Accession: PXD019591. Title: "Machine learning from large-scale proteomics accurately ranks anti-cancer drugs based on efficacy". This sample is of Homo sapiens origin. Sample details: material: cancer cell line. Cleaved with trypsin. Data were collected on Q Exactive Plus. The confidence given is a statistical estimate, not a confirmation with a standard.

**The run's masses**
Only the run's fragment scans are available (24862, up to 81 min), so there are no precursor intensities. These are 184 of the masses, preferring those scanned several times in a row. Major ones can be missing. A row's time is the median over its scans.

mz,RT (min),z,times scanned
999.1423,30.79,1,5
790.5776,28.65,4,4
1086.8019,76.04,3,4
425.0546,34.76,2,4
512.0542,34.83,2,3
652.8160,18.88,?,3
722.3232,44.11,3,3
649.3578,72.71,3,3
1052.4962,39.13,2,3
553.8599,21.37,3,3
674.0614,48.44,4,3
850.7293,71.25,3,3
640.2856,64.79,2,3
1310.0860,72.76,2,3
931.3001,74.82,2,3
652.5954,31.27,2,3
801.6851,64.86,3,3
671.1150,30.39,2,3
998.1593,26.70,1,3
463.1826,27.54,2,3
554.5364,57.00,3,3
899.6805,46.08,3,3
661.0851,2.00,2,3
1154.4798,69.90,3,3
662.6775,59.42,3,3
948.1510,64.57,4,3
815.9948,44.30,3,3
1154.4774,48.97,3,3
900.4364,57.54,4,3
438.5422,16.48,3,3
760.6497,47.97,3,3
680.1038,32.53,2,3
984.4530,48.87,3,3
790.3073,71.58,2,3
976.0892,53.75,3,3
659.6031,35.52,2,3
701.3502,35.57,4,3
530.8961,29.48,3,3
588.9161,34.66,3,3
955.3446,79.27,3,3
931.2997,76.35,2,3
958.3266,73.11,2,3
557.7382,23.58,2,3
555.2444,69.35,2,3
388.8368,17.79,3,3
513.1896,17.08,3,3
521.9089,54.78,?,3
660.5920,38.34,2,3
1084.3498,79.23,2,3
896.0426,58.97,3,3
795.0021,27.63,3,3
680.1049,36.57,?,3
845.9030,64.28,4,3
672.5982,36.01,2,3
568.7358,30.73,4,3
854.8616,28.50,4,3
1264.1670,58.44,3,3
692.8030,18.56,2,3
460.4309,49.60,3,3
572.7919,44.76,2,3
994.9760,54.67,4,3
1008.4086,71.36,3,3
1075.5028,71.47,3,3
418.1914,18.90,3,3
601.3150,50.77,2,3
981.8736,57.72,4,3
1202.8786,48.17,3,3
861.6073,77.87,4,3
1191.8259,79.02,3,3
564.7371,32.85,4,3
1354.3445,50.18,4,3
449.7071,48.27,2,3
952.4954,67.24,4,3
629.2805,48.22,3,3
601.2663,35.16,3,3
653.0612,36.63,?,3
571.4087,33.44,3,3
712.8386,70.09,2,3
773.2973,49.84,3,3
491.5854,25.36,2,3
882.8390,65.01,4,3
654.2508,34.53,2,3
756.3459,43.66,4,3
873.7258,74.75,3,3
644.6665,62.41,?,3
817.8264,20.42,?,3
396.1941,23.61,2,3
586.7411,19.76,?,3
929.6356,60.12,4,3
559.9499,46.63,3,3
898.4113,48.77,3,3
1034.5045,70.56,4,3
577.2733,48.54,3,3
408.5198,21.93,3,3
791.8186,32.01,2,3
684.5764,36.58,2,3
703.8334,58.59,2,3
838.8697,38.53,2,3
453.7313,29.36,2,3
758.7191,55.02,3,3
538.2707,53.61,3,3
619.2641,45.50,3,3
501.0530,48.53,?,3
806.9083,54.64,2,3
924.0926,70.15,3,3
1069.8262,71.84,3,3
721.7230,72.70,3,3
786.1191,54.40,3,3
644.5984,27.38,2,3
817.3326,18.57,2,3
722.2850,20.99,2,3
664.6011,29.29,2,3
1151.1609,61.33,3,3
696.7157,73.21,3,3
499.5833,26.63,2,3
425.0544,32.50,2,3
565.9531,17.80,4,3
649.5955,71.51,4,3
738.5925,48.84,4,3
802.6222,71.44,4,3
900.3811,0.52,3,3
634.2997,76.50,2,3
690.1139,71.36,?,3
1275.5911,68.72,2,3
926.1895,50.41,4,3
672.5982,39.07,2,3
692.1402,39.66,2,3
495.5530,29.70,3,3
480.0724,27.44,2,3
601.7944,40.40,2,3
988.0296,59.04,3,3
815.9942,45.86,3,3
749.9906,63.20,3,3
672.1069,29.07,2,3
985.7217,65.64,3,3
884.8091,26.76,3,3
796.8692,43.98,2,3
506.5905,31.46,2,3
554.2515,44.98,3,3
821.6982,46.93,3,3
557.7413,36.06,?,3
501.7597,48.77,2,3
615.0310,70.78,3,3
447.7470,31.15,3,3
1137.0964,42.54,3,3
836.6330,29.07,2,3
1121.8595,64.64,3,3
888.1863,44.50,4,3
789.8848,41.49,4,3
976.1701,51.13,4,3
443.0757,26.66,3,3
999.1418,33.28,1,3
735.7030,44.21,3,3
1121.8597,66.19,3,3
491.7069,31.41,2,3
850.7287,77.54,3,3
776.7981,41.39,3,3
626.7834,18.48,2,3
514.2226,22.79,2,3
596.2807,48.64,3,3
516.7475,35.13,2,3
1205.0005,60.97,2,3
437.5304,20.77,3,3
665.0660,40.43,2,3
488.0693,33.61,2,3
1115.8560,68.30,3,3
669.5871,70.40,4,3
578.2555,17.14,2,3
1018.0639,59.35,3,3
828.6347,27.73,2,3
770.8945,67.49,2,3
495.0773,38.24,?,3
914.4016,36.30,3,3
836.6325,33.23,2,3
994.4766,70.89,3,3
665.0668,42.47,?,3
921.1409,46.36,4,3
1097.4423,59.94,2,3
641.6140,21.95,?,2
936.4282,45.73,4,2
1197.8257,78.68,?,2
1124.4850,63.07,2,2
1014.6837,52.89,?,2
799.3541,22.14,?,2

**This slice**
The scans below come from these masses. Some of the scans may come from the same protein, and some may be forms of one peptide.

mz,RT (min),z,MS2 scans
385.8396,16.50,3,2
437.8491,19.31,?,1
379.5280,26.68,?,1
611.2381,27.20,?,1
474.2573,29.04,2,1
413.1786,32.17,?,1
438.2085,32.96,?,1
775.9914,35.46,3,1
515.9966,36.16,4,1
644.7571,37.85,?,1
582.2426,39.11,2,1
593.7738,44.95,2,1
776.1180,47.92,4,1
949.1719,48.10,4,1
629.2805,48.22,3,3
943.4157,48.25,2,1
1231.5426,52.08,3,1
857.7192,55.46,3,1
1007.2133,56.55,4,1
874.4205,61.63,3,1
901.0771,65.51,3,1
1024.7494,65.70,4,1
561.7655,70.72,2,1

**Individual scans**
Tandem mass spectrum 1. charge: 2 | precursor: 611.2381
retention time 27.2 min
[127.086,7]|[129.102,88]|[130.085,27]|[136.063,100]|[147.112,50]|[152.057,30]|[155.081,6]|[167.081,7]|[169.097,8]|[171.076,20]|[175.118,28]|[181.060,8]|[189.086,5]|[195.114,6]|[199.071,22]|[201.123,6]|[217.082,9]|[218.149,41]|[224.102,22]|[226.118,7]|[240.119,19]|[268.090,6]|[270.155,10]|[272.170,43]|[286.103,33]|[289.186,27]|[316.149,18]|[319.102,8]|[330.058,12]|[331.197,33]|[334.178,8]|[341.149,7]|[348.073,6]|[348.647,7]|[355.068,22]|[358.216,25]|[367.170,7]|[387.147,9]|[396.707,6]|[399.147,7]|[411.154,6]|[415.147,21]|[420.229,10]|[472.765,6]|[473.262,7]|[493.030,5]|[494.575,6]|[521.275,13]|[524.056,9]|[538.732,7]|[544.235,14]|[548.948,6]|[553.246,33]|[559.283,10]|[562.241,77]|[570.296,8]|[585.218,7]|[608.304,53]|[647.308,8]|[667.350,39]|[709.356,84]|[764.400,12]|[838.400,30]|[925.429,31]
Candidate sequences:
  S[Phospho]ESETSTMAAK: 95%
Fragment assignments: 129.102 -> y1-H2O, 130.085 -> y1-NH3, 147.112 -> y1, 199.071 -> b2-H3PO4, 201.123 -> y2-NH3, 218.149 -> y2, 286.103 -> b3-H3PO4, 289.186 -> y3, 415.147 -> b4-H3PO4, 420.229 -> y4, 521.275 -> y5, 562.241 -> precursor-H3PO4++, 608.304 -> y6, 709.356 -> y7, 838.400 -> y8, 925.429 -> y9

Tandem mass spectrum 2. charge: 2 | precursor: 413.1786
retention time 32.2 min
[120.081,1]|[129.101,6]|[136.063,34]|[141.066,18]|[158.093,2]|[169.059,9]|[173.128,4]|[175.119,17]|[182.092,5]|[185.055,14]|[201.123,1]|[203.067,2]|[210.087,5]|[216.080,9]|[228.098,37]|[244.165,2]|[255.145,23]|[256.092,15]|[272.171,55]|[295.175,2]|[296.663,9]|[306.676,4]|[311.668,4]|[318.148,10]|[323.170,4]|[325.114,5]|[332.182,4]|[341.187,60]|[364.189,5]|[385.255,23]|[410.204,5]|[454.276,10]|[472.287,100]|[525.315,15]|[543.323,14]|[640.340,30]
Candidate sequences:
  DS[Phospho]ASLPR: 99%
Fragment assignments: 158.093 -> y1-NH3, 173.128 -> internal-SL-CO, 175.119 -> y1, 185.055 -> b2-H3PO4, 201.123 -> internal-SL, 255.145 -> y2-NH3, 256.092 -> b3-H3PO4, 272.171 -> y2, 306.676 -> y6-H3PO4++, 364.189 -> precursor-H3PO4++, 385.255 -> y3, 454.276 -> y4-H2O, 472.287 -> y4, 525.315 -> y5-H2O, 543.323 -> y5

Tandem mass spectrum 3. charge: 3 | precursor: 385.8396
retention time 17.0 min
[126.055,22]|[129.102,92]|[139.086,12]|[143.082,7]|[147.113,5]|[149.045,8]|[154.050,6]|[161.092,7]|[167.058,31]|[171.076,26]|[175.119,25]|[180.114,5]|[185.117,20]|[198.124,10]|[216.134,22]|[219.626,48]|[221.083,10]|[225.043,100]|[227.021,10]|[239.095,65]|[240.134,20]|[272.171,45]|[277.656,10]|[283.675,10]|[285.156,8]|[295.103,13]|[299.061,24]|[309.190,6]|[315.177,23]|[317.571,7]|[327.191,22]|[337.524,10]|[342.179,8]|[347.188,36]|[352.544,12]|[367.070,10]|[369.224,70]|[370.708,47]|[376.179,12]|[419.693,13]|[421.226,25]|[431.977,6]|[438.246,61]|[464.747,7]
Candidate sequences:
  ESTSSKS[Phospho]PPR: 98%
Fragment assignments: 175.119 -> y1, 185.117 -> y3++, 219.626 -> y4-H3PO4++, 272.171 -> y2, 283.675 -> y5-H3PO4++, 327.191 -> y6-H3PO4++, 369.224 -> y3, 370.708 -> y7-H3PO4++, 376.179 -> y6++, 419.693 -> y7++, 421.226 -> y8-H3PO4++, 438.246 -> y4-H3PO4, 464.747 -> y9-H3PO4++

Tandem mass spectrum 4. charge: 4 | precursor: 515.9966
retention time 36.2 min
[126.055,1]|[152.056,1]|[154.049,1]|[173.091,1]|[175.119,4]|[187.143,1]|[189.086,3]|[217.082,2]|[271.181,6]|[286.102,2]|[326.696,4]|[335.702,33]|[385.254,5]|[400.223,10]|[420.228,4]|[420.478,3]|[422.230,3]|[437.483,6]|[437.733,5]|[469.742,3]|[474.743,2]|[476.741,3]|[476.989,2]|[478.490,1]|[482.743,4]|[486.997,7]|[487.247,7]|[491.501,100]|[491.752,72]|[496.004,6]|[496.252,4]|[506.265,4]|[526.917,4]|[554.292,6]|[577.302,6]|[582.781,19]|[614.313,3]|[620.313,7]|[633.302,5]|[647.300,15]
Candidate sequences:
  SES[Phospho]WARPRPDEERPLR: 85%
  S[Phospho]ESWARPRPDEERPLR: 15%
The peaks do not settle the modification site.
Fragment assignments for the leading candidate: 175.119 -> y1, 189.086 -> a2, 217.082 -> b2, 271.181 -> y4++, 286.102 -> b3-H3PO4, 326.696 -> y5-H2O++, 335.702 -> y5++, 385.254 -> y3, 400.223 -> y6++, 420.228 -> y13++++, 420.478 -> y13++++ isotope, 422.230 -> y10+++, 476.741 -> b8-H3PO4++, 491.501 -> precursor-H3PO4++++, 491.752 -> precursor-H3PO4++++ isotope, 506.265 -> y8++, 582.781 -> b10-H3PO4++, 647.300 -> b11-H3PO4++

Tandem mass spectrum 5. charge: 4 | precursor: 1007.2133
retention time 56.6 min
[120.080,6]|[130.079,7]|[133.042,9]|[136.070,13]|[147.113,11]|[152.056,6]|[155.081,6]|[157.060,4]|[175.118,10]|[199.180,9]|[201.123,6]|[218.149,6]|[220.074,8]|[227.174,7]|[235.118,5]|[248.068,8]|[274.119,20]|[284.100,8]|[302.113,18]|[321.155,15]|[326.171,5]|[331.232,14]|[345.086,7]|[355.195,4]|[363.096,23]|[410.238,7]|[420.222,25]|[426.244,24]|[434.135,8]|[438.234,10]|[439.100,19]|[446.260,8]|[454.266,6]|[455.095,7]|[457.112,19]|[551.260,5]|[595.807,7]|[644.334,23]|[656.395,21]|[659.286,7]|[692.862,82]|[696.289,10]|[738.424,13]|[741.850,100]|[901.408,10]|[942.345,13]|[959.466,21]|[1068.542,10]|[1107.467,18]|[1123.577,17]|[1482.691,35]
Candidate sequences:
  C[Carbamidomethyl]SDAAGYPHATHDLEGPPLDAYSIQGQHTIS[Phospho]PLDLAK: 70%
  C[Carbamidomethyl]SDAAGYPHATHDLEGPPLDAYSIQGQHT[Phospho]ISPLDLAK: 5%
The peaks do not settle the modification site.
Fragment assignments for the leading candidate: 133.042 -> a1, 147.113 -> y1, 201.123 -> y2-NH3, 218.149 -> y2, 220.074 -> a2, 248.068 -> b2, 331.232 -> y3, 345.086 -> b3-H2O, 363.096 -> b3, 434.135 -> b4, 446.260 -> y4, 656.395 -> y6

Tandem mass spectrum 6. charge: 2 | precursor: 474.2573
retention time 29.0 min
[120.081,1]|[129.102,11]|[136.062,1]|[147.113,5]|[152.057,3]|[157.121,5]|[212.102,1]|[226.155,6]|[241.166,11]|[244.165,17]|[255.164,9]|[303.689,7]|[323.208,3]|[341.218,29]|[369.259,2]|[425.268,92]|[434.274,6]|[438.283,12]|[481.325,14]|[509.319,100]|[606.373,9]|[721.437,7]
Candidate sequences:
  RVLS[Phospho]APPK: 99%
Fragment assignments: 129.102 -> y1-H2O, 147.113 -> y1, 226.155 -> y2-H2O, 244.165 -> y2, 255.164 -> b5-H3PO4++, 303.689 -> b6-H3PO4++, 323.208 -> y3-H2O, 341.218 -> y3, 369.259 -> b3, 425.268 -> precursor-H3PO4++, 438.283 -> b4-H3PO4, 509.319 -> b5-H3PO4, 606.373 -> b6-H3PO4

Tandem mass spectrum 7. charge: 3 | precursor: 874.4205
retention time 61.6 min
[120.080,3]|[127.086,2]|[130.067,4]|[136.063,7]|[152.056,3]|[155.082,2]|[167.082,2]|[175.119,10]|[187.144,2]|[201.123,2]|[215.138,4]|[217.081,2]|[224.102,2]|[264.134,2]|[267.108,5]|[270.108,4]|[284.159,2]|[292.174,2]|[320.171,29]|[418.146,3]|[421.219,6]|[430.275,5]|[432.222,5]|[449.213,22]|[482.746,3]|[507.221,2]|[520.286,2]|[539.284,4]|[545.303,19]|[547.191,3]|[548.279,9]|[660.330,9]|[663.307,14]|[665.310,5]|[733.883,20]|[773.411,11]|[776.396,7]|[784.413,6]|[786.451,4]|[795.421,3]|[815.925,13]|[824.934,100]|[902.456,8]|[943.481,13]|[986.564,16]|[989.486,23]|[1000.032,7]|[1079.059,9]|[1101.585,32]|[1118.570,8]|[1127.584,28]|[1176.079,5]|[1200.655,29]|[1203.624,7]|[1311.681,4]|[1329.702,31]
Candidate sequences:
  DGPPSALGSRES[Phospho]LATLSELDLGAER: 60%
  DGPPSALGS[Phospho]RESLATLSELDLGAER: 35%
The peaks do not settle the modification site.
Fragment assignments for the leading candidate: 175.119 -> y1, 270.108 -> b3, 432.222 -> y4, 507.221 -> b6-H2O, 545.303 -> y5, 660.330 -> y6, 773.411 -> y7, 902.456 -> y8, 943.481 -> y18-H3PO4++, 989.486 -> y9, 1000.032 -> y19-H3PO4++, 1079.059 -> y21-H3PO4++, 1127.584 -> y22-H3PO4++, 1203.624 -> y11

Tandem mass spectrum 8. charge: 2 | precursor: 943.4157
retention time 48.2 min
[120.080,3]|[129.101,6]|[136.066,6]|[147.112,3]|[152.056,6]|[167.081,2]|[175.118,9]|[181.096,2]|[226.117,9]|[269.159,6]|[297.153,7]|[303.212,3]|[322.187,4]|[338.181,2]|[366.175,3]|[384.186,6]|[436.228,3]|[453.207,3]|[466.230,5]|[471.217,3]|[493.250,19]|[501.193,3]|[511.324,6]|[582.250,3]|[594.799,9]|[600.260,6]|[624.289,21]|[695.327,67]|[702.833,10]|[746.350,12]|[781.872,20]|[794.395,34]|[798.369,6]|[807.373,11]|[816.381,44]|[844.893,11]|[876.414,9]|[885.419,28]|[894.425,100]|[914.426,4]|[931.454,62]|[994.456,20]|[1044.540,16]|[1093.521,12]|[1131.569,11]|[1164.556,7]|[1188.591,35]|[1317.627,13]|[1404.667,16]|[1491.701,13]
Candidate sequences:
  VGS[Phospho]ASSEGSIHVAMGNFR: 99%
Fragment assignments: 120.080 -> F immonium, 129.101 -> a2, 175.118 -> y1, 226.117 -> b3-H3PO4, 297.153 -> b4-H3PO4, 322.187 -> y2, 338.181 -> internal-SIH, 384.186 -> b5-H3PO4, 436.228 -> y3, 471.217 -> b6-H3PO4, 493.250 -> y4, 594.799 -> y11++, 600.260 -> b7-H3PO4, 624.289 -> y5, 695.327 -> y6, 702.833 -> y13++, 746.350 -> y14++, 781.872 -> y15++, 794.395 -> y7, 807.373 -> b17-H3PO4++, 816.381 -> y16-H3PO4++, 844.893 -> y17-H3PO4++, 894.425 -> precursor-H3PO4++, 914.426 -> y8-NH3, 931.454 -> y8, 994.456 -> b11-H3PO4, 1044.540 -> y9, 1093.521 -> b12-H3PO4, 1131.569 -> y10, 1164.556 -> b13-H3PO4, 1188.591 -> y11, 1317.627 -> y12, 1404.667 -> y13, 1491.701 -> y14

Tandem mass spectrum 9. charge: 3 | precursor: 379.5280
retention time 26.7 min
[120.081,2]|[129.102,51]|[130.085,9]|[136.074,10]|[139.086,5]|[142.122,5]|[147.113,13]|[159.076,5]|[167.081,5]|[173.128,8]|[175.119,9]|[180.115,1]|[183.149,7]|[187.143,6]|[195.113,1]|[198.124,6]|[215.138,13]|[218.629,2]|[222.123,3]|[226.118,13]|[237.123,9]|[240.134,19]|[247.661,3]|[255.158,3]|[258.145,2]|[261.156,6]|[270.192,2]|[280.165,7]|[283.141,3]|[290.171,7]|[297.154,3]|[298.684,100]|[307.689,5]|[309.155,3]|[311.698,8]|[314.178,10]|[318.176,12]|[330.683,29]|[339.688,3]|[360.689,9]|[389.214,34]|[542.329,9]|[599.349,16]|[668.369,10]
Candidate sequences:
  LEKS[Phospho]PLAGNK: 99%
Fragment assignments: 129.102 -> y1-H2O, 130.085 -> y1-NH3, 147.113 -> y1, 195.113 -> y4++, 215.138 -> a2, 261.156 -> y2, 318.176 -> y3, 389.214 -> y4, 599.349 -> y6, 668.369 -> y7-H3PO4

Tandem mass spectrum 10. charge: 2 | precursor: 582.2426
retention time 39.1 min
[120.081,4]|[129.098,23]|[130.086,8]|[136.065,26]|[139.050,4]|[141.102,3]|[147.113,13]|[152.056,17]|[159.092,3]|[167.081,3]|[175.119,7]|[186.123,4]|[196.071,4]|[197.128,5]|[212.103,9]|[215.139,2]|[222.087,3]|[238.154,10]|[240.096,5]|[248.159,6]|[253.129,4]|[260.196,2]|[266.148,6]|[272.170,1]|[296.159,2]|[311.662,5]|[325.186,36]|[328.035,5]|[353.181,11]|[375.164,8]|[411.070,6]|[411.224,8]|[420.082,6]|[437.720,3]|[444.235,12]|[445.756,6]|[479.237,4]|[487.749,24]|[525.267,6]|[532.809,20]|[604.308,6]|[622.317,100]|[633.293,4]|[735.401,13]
Candidate sequences:
  S[Phospho]C[Carbamidomethyl]TLPNYTK: 98%
Fragment assignments: 130.086 -> y1-NH3, 147.113 -> y1, 248.159 -> y2, 311.662 -> y5++, 325.186 -> internal-LPN, 328.035 -> b2, 375.164 -> internal-PNY, 411.070 -> b3-H2O, 411.224 -> y3, 525.267 -> y4, 604.308 -> y5-H2O, 622.317 -> y5, 735.401 -> y6

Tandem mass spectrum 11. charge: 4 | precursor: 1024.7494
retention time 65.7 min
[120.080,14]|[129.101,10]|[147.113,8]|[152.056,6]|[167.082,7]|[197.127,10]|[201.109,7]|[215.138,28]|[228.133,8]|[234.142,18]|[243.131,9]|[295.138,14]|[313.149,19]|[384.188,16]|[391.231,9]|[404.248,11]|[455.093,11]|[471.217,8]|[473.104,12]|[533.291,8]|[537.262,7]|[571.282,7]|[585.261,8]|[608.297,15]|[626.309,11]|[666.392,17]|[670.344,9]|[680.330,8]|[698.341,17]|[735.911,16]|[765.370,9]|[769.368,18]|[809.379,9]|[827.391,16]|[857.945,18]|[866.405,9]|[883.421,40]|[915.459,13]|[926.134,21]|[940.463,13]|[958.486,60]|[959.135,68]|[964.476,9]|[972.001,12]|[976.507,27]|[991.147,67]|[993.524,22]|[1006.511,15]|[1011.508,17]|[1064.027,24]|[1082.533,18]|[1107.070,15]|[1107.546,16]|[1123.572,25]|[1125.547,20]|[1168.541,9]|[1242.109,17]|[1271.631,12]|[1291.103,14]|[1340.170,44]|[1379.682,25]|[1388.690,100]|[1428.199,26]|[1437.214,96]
Candidate sequences:
  ELPSQASGGLANPPPVNLEDS[Phospho]LDEDLIRNPASSVEAVSK: 99%
Fragment assignments: 129.101 -> y1-H2O, 147.113 -> y1, 197.127 -> internal-PV, 215.138 -> a2, 228.133 -> internal-NL, 234.142 -> y2, 243.131 -> b2, 295.138 -> internal-PSQ-H2O, 313.149 -> internal-PSQ, 384.188 -> internal-PSQA, 391.231 -> internal-PPPV, 404.248 -> y4, 471.217 -> internal-PSQAS, 533.291 -> y5, 537.262 -> b5-H2O, 608.297 -> b6-H2O, 626.309 -> b6, 735.911 -> y14++, 809.379 -> b9-H2O, 827.391 -> b9, 857.945 -> y16++, 915.459 -> y17++, 940.463 -> b10, 972.001 -> y18++, 991.147 -> y27+++, 1006.511 -> y19-H3PO4++, 1011.508 -> b11, 1064.027 -> y20-H3PO4++, 1107.546 -> b12-H2O, 1125.547 -> b12, 1168.541 -> y21-H2O++, 1242.109 -> y23-H3PO4++, 1291.103 -> y23++, 1340.170 -> y25-H3PO4++, 1388.690 -> y26-H3PO4++, 1437.214 -> y27-H3PO4++

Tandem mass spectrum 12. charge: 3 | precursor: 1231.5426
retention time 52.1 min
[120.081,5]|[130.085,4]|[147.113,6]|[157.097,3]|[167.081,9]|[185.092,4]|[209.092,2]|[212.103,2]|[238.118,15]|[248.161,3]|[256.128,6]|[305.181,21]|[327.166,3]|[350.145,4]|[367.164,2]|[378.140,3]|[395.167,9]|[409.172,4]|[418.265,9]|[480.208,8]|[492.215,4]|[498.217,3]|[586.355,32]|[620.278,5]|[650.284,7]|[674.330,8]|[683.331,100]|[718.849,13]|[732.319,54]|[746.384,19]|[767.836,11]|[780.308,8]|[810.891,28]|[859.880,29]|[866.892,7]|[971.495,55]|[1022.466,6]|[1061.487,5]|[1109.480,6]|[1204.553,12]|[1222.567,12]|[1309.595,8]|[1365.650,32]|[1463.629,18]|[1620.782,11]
Candidate sequences:
  [Acetyl]-AEPSAATQSHSISSSSFGAEPSAPGGGGS[Phospho]PGAC[Carbamidomethyl]PALGTK: 90%
Fragment assignments: 120.081 -> F immonium, 130.085 -> y1-NH3, 147.113 -> y1, 157.097 -> internal-PS-CO, 167.081 -> internal-PS-H2O, 185.092 -> internal-PS, 212.103 -> internal-PGG, 238.118 -> internal-PSA-H2O, 248.161 -> y2, 256.128 -> internal-PSA, 305.181 -> y3, 327.166 -> internal-PSAA, 409.172 -> b4-H2O, 418.265 -> y4, 480.208 -> b5-H2O, 498.217 -> b5, 586.355 -> y6, 683.331 -> y16-H3PO4++, 718.849 -> y17-H3PO4++, 732.319 -> y16++, 746.384 -> y7, 767.836 -> y17++, 810.891 -> y19-H3PO4++, 859.880 -> y19++, 971.495 -> y10, 1109.480 -> b11, 1204.553 -> b12-H2O, 1222.567 -> b12, 1309.595 -> b13, 1365.650 -> y16-H3PO4, 1463.629 -> y16, 1620.782 -> y19-H3PO4

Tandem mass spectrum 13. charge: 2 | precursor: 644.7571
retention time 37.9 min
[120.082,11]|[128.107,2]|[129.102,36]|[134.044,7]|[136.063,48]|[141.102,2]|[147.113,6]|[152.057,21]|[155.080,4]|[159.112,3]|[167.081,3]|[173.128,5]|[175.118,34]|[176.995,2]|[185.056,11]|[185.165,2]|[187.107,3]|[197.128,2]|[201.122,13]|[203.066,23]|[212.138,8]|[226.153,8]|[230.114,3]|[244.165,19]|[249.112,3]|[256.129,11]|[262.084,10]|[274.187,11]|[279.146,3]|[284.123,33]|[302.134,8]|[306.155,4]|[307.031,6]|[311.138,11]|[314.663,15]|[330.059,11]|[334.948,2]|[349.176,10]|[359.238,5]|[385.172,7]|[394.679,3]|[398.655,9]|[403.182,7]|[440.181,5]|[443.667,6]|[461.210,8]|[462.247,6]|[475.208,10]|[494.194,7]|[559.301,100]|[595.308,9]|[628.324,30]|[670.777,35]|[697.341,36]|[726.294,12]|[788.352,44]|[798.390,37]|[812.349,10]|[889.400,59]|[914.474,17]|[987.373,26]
Candidate sequences:
  DSVTC[Carbamidomethyl]S[Phospho]PGMVR: 99%
Fragment assignments: 155.080 -> internal-PG, 159.112 -> internal-SV-CO, 173.128 -> internal-VT-CO, 175.118 -> y1, 185.056 -> b2-H2O, 187.107 -> internal-SV, 201.122 -> internal-VT, 203.066 -> b2, 262.084 -> internal-TC[Carbamidomethyl], 274.187 -> y2, 284.123 -> b3-H2O, 302.134 -> b3, 314.663 -> y6-H3PO4++, 385.172 -> b4-H2O, 394.679 -> y7-H3PO4++, 403.182 -> b4, 443.667 -> y7++, 462.247 -> y4, 494.194 -> y8++, 559.301 -> y5, 628.324 -> y6-H3PO4, 726.294 -> y6, 788.352 -> y7-H3PO4, 889.400 -> y8-H3PO4, 987.373 -> y8

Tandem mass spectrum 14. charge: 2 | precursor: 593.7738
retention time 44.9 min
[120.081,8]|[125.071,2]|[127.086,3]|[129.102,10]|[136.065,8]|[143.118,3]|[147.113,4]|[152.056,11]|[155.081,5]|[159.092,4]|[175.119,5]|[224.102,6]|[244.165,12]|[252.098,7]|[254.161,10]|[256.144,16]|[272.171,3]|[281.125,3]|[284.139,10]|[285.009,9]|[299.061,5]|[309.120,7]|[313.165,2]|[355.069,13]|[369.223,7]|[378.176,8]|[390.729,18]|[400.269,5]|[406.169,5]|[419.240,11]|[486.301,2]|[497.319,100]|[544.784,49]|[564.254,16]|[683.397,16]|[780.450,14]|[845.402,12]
Candidate sequences:
  [Gln->pyro-Glu]-QS[Phospho]AGPWPRPK: 99%
Fragment assignments: 127.086 -> internal-GP-CO, 129.102 -> y1-H2O, 147.113 -> y1, 155.081 -> internal-GP, 159.092 -> W immonium, 244.165 -> y2, 252.098 -> b3-H3PO4, 254.161 -> internal-PR, 256.144 -> internal-PW-CO, 284.139 -> internal-PW, 309.120 -> b4-H3PO4, 390.729 -> y6++, 400.269 -> y3, 406.169 -> b5-H3PO4, 419.240 -> y7++, 497.319 -> y4, 544.784 -> precursor-H3PO4++, 683.397 -> y5, 780.450 -> y6, 845.402 -> b8-H3PO4

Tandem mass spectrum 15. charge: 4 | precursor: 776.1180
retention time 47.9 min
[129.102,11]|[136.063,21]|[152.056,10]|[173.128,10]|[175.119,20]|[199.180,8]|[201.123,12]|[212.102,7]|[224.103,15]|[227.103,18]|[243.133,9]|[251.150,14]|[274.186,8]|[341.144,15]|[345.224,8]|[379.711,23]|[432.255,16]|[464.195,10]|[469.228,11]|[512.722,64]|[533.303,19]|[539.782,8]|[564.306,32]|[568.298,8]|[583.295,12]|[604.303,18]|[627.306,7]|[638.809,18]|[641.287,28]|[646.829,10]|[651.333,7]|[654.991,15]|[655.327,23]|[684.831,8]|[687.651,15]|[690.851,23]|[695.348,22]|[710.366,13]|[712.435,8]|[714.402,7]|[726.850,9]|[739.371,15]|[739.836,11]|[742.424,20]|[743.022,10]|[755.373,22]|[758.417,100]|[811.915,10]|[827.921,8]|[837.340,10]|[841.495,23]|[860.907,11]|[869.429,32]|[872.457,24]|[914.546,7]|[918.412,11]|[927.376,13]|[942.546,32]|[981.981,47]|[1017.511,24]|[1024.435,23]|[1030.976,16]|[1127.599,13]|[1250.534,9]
Candidate sequences:
  S[Phospho]PGSNSKVPEIEVTVEGPNNNNPQTSAVR: 65%
  SPGSNS[Phospho]KVPEIEVTVEGPNNNNPQTSAVR: 10%
  SPGS[Phospho]NSKVPEIEVTVEGPNNNNPQTSAVR: 10%
The peaks do not settle the modification site.
Fragment assignments for the leading candidate: 175.119 -> y1, 224.103 -> b3-H3PO4, 274.186 -> y2, 345.224 -> y3, 379.711 -> y7++, 432.255 -> y4, 469.228 -> internal-PEIE, 533.303 -> y5, 539.782 -> b11-H3PO4++, 568.298 -> internal-PEIEV, 604.303 -> b12-H3PO4++, 684.831 -> y13++, 739.371 -> b8-H3PO4, 758.417 -> y7, 837.340 -> b8, 872.457 -> y8

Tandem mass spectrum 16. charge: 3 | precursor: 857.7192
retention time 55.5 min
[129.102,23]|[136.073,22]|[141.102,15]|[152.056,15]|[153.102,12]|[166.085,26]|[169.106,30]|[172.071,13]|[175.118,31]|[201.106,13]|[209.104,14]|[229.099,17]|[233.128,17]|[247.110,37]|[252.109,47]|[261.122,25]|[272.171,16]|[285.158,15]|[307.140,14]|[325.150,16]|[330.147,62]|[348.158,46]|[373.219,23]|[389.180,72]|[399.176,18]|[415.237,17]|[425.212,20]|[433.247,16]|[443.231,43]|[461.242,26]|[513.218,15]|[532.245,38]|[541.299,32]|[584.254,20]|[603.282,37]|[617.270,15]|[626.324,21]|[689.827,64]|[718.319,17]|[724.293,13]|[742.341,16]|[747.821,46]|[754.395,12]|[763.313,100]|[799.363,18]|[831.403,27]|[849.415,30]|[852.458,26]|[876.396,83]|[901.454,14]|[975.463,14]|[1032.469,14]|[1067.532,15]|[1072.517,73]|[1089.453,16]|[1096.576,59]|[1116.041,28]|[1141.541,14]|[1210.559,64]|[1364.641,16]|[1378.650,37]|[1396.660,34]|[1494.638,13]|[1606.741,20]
Candidate sequences:
  VM[Oxidation]TIPYQPMPASS[Phospho]PVIC[Carbamidomethyl]AGGQDR: 90%
  VM[Oxidation]TIPYQPMPAS[Phospho]SPVIC[Carbamidomethyl]AGGQDR: 10%
The peaks do not settle the modification site.
Fragment assignments for the leading candidate: 136.073 -> Y immonium, 175.118 -> y1, 229.099 -> b2-H2O, 233.128 -> internal-PY-CO, 247.110 -> b2, 261.122 -> internal-PY, 330.147 -> b3-H2O, 348.158 -> b3, 389.180 -> internal-PYQ, 433.247 -> a4, 443.231 -> b4-H2O, 461.242 -> b4, 532.245 -> y5, 603.282 -> y6, 617.270 -> internal-PYQPM, 747.821 -> y14++, 763.313 -> y7, 831.403 -> b7-H2O, 849.415 -> b7, 876.396 -> y8, 975.463 -> y9, 1072.517 -> y10, 1141.541 -> y11-H3PO4, 1396.660 -> y14-H3PO4, 1494.638 -> y14

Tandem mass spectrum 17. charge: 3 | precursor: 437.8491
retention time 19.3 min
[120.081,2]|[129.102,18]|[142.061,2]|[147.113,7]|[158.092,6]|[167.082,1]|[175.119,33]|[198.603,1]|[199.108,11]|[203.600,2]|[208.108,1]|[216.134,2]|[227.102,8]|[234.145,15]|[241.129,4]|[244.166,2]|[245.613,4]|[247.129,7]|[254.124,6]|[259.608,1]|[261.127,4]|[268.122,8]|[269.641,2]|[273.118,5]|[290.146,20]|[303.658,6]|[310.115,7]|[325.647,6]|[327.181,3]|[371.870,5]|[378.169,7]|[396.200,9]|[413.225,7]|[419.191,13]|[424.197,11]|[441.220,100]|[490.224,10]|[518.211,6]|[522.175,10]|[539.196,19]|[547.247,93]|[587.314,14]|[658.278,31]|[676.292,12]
Candidate sequences:
  TRS[Phospho]NPEGAEDR: 85%
  T[Phospho]RSNPEGAEDR: 10%
The peaks do not settle the modification site.
Fragment assignments for the leading candidate: 158.092 -> y1-NH3, 175.119 -> y1, 199.108 -> internal-PE-CO, 227.102 -> internal-PE, 241.129 -> b2-NH3, 245.613 -> y4++, 269.641 -> b5-H3PO4++, 273.118 -> y2-NH3, 290.146 -> y2, 310.115 -> b5-NH3++, 327.181 -> b3-H3PO4, 378.169 -> y7-H2O++, 419.191 -> y3, 441.220 -> b4-H3PO4, 490.224 -> y4, 522.175 -> b4-NH3, 539.196 -> b4, 547.247 -> y5, 658.278 -> y6-H2O, 676.292 -> y6

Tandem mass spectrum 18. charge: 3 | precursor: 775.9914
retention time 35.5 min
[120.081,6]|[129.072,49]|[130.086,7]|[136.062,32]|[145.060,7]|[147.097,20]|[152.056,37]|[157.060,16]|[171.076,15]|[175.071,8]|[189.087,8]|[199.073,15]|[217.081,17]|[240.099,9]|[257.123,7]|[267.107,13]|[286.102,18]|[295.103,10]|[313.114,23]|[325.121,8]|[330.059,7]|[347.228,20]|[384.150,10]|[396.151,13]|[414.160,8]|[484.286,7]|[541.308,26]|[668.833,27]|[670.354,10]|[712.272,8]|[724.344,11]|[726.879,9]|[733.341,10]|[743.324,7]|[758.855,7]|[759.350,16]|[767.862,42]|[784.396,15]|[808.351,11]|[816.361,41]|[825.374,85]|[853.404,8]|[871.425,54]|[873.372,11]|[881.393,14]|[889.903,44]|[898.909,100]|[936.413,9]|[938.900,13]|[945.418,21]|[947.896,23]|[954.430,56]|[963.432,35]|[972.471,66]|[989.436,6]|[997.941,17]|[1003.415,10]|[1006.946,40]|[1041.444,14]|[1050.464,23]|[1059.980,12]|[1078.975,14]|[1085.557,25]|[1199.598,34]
Candidate sequences:
  AGSSEFDS[Phospho]EHNLTSNEGHSLK: 99%
Fragment assignments: 120.081 -> F immonium, 130.086 -> y1-NH3, 145.060 -> internal-GS, 157.060 -> internal-SS-H2O, 171.076 -> internal-TS-H2O, 175.071 -> internal-SS, 189.087 -> internal-TS, 199.073 -> internal-SE-H2O, 217.081 -> internal-SE, 267.107 -> internal-EH, 347.228 -> y3, 414.160 -> b5-H2O, 484.286 -> y4, 541.308 -> y5, 668.833 -> y12++, 670.354 -> y6, 724.344 -> y13-H2O++, 743.324 -> precursor-H3PO4+++, 767.862 -> y14-H3PO4++, 784.396 -> y7, 825.374 -> y15-H3PO4++, 871.425 -> y8, 898.909 -> y16-H3PO4++, 938.900 -> y16-H2O++, 947.896 -> y16++, 963.432 -> y17-H3PO4++, 972.471 -> y9, 1003.415 -> y17-H2O++, 1006.946 -> y18-H3PO4++, 1041.444 -> b20-H3PO4++, 1050.464 -> y19-H3PO4++, 1078.975 -> y20-H3PO4++, 1085.557 -> y10, 1199.598 -> y11

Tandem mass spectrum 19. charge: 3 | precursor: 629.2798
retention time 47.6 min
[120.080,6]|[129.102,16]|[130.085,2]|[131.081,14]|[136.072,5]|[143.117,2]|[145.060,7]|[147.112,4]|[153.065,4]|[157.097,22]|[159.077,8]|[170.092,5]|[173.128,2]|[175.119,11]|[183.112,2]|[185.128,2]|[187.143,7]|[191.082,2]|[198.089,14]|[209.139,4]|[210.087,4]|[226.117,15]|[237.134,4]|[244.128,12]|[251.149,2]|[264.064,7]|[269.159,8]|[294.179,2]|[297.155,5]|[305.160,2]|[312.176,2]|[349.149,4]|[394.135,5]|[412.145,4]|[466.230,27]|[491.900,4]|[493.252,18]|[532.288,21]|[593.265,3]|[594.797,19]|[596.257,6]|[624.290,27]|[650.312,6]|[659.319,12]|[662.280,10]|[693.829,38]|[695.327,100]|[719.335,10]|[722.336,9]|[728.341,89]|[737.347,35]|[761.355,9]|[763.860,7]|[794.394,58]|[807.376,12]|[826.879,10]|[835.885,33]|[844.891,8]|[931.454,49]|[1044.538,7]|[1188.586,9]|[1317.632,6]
Same neutral mass as scan 8, in a different charge state. A modification may sit on another residue here, which would move the fragments between the two sites. Recurring here: scan 8's y5, y6, y7, y8, y9, y11, y11++ and y12.
Candidate sequences:
  VGSASS[Phospho]EGSIHVAMGNFR: 95%
Fragment assignments: 120.080 -> F immonium, 129.102 -> a2, 131.081 -> internal-SA-CO, 145.060 -> internal-GS, 157.097 -> b2, 159.077 -> internal-SA, 175.119 -> y1, 209.139 -> internal-HV-CO, 226.117 -> b3-H2O, 237.134 -> internal-HV, 244.128 -> b3, 251.149 -> internal-IH, 297.155 -> b4-H2O, 305.160 -> y2-NH3, 466.230 -> y8++, 493.252 -> y4, 594.797 -> y11++, 596.257 -> b12++, 624.290 -> y5, 650.312 -> y12-H2O++, 659.319 -> y12++, 693.829 -> y13-H3PO4++, 695.327 -> y6, 737.347 -> y14-H3PO4++, 794.394 -> y7, 807.376 -> b17-H3PO4++, 844.891 -> y17-H3PO4++, 931.454 -> y8, 1044.538 -> y9, 1188.586 -> y11, 1317.632 -> y12

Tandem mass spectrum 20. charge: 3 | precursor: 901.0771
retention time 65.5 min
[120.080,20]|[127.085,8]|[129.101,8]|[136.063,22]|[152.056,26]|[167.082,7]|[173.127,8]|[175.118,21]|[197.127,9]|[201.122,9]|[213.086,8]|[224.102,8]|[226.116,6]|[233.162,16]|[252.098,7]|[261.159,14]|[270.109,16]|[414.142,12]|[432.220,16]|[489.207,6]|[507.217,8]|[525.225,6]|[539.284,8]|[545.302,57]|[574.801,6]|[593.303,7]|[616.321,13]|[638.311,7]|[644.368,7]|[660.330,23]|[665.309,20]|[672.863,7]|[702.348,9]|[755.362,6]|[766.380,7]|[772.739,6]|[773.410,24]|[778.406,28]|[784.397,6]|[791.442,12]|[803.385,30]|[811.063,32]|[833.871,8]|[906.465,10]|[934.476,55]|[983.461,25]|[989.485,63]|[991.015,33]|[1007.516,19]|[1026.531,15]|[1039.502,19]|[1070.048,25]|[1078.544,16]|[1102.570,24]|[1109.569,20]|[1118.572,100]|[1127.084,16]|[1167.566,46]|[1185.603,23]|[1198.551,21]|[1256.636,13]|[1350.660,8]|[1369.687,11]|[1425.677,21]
Candidate sequences:
  DGPPSALGSRES[Phospho]LAT[Phospho]LSELDLGAER: 50%
  DGPPSALGS[Phospho]RESLAT[Phospho]LSELDLGAER: 45%
The peaks do not settle the modification site.
Fragment assignments for the leading candidate: 175.118 -> y1, 252.098 -> b3-H2O, 270.109 -> b3, 432.220 -> y4, 507.217 -> b6-H2O, 525.225 -> b6, 545.302 -> y5, 593.303 -> y11-H3PO4++, 638.311 -> b7, 660.330 -> y6, 773.410 -> y7, 983.461 -> y18-H3PO4++, 989.485 -> y9, 1102.570 -> y10, 1167.566 -> y22-H3PO4++, 1185.603 -> y11-H3PO4, 1256.636 -> y12-H3PO4

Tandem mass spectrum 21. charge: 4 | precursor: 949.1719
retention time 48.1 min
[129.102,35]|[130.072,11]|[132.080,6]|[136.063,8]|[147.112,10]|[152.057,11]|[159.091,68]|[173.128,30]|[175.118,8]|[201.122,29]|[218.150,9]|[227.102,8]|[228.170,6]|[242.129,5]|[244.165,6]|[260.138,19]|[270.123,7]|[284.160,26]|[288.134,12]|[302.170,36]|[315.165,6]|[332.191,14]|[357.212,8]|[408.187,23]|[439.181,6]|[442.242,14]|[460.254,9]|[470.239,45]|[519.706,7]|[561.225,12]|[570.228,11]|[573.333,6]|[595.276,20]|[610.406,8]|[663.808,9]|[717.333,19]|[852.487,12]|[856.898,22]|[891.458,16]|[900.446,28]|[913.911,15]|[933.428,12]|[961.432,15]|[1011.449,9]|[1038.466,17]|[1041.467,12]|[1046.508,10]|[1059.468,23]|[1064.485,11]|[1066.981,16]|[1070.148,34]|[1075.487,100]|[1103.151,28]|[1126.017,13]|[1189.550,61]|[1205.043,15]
Candidate sequences:
  SLTWPPSGS[Phospho]PSHAGTTPPENGLSEHPC[Carbamidomethyl]ETEQINAK: 60%
  SLTWPPS[Phospho]GSPSHAGTTPPENGLSEHPC[Carbamidomethyl]ETEQINAK: 15%
  SLTWPPSGSPS[Phospho]HAGTTPPENGLSEHPC[Carbamidomethyl]ETEQINAK: 10%
The peaks do not settle the modification site.
Fragment assignments for the leading candidate: 129.102 -> y1-H2O, 147.112 -> y1, 159.091 -> W immonium, 173.128 -> a2, 201.122 -> b2, 218.150 -> y2, 227.102 -> internal-PE, 260.138 -> internal-TW-CO, 270.123 -> internal-TW-H2O, 284.160 -> b3-H2O, 288.134 -> internal-TW, 302.170 -> b3, 315.165 -> y3-NH3, 332.191 -> y3, 470.239 -> b4-H2O, 573.333 -> y5, 595.276 -> y10++, 663.808 -> y11++, 717.333 -> y19+++, 856.898 -> y15++, 913.911 -> y16++, 1066.981 -> y19-NH3++, 1075.487 -> y19++, 1126.017 -> y20++, 1189.550 -> y10, 1205.043 -> y22++

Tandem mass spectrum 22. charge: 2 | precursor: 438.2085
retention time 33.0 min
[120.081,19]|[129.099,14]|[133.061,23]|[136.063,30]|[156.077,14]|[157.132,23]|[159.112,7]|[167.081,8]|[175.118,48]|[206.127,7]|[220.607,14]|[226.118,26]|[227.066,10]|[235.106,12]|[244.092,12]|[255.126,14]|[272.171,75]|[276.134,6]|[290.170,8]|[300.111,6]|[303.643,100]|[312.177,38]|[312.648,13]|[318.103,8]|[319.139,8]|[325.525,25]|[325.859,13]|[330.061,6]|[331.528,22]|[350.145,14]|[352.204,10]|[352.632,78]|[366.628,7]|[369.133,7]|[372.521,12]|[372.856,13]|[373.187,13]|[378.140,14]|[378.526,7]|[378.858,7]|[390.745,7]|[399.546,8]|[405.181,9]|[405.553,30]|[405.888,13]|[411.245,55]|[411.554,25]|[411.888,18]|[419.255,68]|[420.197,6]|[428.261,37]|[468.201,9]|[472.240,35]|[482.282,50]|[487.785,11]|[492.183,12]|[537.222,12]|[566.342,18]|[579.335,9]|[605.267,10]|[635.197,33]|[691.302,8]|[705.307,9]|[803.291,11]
Candidate sequences:
  DHPDVHR: 30%
Fragment assignments: 175.118 -> y1, 255.126 -> y4-NH3++, 312.177 -> y2, 350.145 -> b3, 411.245 -> y3

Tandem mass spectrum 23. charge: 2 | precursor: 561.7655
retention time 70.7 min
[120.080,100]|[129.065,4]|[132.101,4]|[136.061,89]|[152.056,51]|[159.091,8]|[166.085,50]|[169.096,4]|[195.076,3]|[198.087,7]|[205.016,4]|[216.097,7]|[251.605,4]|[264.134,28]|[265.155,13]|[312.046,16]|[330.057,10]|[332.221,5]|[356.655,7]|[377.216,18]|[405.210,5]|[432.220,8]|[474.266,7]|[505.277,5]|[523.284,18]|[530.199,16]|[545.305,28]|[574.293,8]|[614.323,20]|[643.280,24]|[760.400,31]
Candidate sequences:
  APS[Phospho]PPLSQVF: 98%
Fragment assignments: 120.080 -> F immonium, 166.085 -> y1, 169.096 -> b2, 198.087 -> internal-SQ-H2O, 216.097 -> internal-SQ, 265.155 -> y2, 432.220 -> b5-H3PO4, 523.284 -> internal-PPLSQ, 530.199 -> b5, 545.305 -> b6-H3PO4, 643.280 -> b6, 760.400 -> b8-H3PO4

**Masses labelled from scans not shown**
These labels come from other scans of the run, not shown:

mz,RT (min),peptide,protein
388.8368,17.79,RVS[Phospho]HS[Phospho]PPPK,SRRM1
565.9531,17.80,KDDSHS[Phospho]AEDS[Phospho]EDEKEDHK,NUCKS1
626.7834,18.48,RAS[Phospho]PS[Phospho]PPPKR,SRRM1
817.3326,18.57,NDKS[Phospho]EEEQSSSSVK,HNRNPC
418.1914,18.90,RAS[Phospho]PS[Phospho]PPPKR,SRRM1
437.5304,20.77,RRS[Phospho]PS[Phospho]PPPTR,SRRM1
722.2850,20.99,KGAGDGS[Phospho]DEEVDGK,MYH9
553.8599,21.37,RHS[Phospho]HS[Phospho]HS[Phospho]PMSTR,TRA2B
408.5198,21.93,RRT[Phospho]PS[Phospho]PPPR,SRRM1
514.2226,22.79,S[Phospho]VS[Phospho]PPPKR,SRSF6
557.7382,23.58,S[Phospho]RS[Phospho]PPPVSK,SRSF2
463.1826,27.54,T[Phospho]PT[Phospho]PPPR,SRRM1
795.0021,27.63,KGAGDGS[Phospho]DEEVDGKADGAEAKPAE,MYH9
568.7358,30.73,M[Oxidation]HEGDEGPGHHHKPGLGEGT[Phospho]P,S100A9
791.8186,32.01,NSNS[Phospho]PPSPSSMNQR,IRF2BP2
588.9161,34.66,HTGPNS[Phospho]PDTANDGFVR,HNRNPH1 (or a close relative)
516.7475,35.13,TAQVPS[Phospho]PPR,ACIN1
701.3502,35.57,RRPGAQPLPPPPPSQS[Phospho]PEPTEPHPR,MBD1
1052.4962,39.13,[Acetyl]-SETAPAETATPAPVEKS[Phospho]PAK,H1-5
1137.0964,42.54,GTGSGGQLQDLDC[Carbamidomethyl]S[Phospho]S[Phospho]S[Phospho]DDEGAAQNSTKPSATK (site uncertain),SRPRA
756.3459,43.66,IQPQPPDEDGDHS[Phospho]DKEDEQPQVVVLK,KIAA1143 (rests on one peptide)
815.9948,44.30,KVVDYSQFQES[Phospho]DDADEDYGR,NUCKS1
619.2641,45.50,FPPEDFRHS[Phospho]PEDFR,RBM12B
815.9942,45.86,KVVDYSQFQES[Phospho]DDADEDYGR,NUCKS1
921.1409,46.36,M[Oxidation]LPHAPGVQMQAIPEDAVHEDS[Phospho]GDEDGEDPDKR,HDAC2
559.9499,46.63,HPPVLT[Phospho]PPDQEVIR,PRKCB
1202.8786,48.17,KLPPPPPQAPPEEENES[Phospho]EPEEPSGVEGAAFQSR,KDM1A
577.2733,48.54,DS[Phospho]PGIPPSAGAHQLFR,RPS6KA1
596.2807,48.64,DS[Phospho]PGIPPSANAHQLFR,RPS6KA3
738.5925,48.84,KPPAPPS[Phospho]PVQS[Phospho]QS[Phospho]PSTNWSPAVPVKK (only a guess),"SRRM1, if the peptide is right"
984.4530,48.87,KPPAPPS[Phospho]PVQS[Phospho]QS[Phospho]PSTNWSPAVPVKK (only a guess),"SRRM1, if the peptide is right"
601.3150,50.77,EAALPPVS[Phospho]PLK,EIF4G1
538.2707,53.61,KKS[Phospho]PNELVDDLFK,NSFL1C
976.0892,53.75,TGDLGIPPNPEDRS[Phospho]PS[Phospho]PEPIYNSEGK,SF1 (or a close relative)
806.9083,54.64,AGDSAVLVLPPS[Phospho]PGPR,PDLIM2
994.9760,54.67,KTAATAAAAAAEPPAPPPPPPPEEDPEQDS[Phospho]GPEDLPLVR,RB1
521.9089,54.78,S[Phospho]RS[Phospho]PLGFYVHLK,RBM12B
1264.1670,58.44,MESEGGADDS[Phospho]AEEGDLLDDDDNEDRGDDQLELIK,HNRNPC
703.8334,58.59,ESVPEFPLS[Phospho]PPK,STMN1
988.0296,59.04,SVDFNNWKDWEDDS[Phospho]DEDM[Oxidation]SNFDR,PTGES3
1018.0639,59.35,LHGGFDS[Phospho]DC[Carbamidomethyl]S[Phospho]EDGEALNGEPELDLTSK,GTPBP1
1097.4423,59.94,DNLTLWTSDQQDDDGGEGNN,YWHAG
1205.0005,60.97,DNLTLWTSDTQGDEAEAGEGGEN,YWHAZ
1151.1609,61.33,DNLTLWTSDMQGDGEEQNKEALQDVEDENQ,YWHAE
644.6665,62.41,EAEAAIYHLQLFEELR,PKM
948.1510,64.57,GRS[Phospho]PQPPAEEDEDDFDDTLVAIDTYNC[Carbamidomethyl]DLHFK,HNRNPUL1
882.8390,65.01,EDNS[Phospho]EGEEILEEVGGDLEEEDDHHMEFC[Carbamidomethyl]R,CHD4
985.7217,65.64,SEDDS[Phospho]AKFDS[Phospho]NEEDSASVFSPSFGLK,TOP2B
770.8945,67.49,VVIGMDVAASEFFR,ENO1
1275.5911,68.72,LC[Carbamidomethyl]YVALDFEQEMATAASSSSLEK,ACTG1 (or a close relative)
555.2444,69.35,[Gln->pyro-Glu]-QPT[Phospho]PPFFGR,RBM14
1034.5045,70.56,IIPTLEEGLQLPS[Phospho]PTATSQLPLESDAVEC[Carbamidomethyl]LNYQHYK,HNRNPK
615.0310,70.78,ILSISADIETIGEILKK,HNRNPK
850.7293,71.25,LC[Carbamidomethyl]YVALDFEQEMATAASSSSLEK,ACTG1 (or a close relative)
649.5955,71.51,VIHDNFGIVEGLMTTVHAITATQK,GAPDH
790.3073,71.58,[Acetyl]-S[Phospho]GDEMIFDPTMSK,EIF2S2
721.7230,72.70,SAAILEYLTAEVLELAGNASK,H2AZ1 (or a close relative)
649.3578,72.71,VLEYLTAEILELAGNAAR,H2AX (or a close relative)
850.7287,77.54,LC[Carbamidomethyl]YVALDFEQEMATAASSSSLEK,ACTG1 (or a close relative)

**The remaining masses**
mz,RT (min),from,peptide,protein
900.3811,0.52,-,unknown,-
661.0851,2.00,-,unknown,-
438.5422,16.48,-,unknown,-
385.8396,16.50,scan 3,ESTSSKS[Phospho]PPR,GTF2I
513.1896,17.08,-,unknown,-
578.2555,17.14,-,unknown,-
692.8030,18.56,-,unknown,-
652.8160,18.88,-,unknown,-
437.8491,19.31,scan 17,TRS[Phospho]NPEGAEDR (site uncertain),BABAM1
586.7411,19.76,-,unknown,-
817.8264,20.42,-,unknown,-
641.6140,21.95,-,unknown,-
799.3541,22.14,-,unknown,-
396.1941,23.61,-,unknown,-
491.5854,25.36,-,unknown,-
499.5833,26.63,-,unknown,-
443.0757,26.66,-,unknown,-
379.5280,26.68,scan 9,LEKS[Phospho]PLAGNK,PHF2
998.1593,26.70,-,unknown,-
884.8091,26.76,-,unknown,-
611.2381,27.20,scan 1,S[Phospho]ESETSTMAAK,ARK2N
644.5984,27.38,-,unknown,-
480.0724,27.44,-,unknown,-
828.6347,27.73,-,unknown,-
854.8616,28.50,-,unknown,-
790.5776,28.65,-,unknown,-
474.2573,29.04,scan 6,RVLS[Phospho]APPK,RASAL3
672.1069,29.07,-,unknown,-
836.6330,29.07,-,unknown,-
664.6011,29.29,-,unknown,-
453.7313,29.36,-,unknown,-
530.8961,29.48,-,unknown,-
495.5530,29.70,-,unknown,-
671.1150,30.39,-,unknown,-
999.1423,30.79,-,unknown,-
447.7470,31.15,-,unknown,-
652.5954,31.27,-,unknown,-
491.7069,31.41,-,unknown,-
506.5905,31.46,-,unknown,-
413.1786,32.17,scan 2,DS[Phospho]ASLPR,RASAL3 (or a close relative)
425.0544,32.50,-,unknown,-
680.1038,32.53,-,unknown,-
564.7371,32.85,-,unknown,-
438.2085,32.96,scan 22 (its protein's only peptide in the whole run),DHPDVHR (only a guess),"ERCC8, if the peptide is right (rests on one peptide)"
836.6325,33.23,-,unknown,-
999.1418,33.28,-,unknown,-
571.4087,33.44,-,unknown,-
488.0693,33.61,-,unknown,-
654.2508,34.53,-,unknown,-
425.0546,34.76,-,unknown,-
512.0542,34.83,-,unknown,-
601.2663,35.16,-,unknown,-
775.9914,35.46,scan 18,AGSSEFDS[Phospho]EHNLTSNEGHSLK,RASAL3
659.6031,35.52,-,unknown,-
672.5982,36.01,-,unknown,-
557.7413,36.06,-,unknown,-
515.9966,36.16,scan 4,SES[Phospho]WARPRPDEERPLR (site uncertain),RASAL3
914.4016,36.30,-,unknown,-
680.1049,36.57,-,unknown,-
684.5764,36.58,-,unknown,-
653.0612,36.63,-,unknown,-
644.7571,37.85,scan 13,DSVTC[Carbamidomethyl]S[Phospho]PGMVR,DNAJC1
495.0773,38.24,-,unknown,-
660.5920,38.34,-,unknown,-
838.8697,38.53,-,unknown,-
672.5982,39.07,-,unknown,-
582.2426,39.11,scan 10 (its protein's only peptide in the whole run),S[Phospho]C[Carbamidomethyl]TLPNYTK,SMCHD1 (rests on one peptide)
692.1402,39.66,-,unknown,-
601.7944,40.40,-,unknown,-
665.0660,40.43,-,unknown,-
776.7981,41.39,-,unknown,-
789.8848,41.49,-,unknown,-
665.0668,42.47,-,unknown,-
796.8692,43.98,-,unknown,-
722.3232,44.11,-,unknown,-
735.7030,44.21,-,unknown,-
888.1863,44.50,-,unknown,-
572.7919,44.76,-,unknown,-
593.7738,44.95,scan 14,[Gln->pyro-Glu]-QS[Phospho]AGPWPRPK,RASAL3
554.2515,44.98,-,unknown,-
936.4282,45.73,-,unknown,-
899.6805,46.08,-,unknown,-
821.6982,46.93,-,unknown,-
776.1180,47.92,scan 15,S[Phospho]PGSNSKVPEIEVTVEGPNNNNPQTSAVR (site uncertain),GTF2I
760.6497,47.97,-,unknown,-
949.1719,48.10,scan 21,SLTWPPSGS[Phospho]PSHAGTTPPENGLSEHPC[Carbamidomethyl]ETEQINAK (site uncertain),SP100
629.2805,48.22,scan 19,VGSASS[Phospho]EGSIHVAMGNFR,RASAL3
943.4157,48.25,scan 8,VGS[Phospho]ASSEGSIHVAMGNFR,RASAL3
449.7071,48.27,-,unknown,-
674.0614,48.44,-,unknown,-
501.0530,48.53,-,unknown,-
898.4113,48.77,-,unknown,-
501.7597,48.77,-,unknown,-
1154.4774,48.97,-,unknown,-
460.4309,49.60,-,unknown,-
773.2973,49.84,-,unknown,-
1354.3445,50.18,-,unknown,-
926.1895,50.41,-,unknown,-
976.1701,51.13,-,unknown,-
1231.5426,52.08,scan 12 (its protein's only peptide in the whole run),[Acetyl]-AEPSAATQSHSISSSSFGAEPSAPGGGGS[Phospho]PGAC[Carbamidomethyl]PALGTK,RTN3 (rests on one peptide)
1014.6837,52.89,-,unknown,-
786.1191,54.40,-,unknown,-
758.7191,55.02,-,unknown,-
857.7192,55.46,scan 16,VM[Oxidation]TIPYQPMPASS[Phospho]PVIC[Carbamidomethyl]AGGQDR (site uncertain),PCBP1
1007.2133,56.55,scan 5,C[Carbamidomethyl]SDAAGYPHATHDLEGPPLDAYSIQGQHTIS[Phospho]PLDLAK (uncertain),"PCBP1, if the peptide is right"
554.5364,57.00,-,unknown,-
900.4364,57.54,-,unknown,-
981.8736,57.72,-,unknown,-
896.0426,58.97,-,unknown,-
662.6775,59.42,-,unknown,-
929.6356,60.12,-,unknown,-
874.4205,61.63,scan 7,DGPPSALGSRES[Phospho]LATLSELDLGAER (site uncertain),RASAL3
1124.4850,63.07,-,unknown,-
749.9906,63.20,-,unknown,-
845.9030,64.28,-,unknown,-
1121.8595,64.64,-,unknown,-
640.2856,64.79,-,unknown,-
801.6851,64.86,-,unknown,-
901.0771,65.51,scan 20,DGPPSALGSRES[Phospho]LAT[Phospho]LSELDLGAER (site uncertain),RASAL3
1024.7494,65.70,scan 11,ELPSQASGGLANPPPVNLEDS[Phospho]LDEDLIRNPASSVEAVSK,UBN1
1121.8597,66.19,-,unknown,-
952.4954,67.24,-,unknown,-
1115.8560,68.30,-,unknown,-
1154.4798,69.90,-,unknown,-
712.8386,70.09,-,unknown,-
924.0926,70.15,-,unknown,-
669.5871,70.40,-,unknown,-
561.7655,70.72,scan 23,APS[Phospho]PPLSQVF,EIF4ENIF1
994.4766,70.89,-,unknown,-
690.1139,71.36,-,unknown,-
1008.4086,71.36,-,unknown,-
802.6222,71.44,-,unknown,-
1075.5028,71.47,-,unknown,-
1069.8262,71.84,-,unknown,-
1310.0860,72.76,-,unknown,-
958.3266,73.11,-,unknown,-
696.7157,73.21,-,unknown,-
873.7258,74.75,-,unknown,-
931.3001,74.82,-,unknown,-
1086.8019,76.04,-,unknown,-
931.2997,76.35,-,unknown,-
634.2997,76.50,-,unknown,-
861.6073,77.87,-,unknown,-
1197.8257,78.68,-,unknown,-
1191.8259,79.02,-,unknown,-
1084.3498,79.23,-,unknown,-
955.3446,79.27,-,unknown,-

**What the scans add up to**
- Scans 2, 4, 6, 7, 8, 14, 18, 19 and 20: 7 peptides of RAS protein activator like-3 (RASAL3, Q86YV0). These scans cover residues 69-76, 162-179, 220-244, 794-809, 830-839, 856-862 and 942-962 of its 1011 residues. 1 of the peptides could also come from a close relative.
- Scans 3 and 15: 2 peptides of General transcription factor II-I (GTF2I, P78347). These scans cover residues 674-702 and 817-826 of its 998 residues.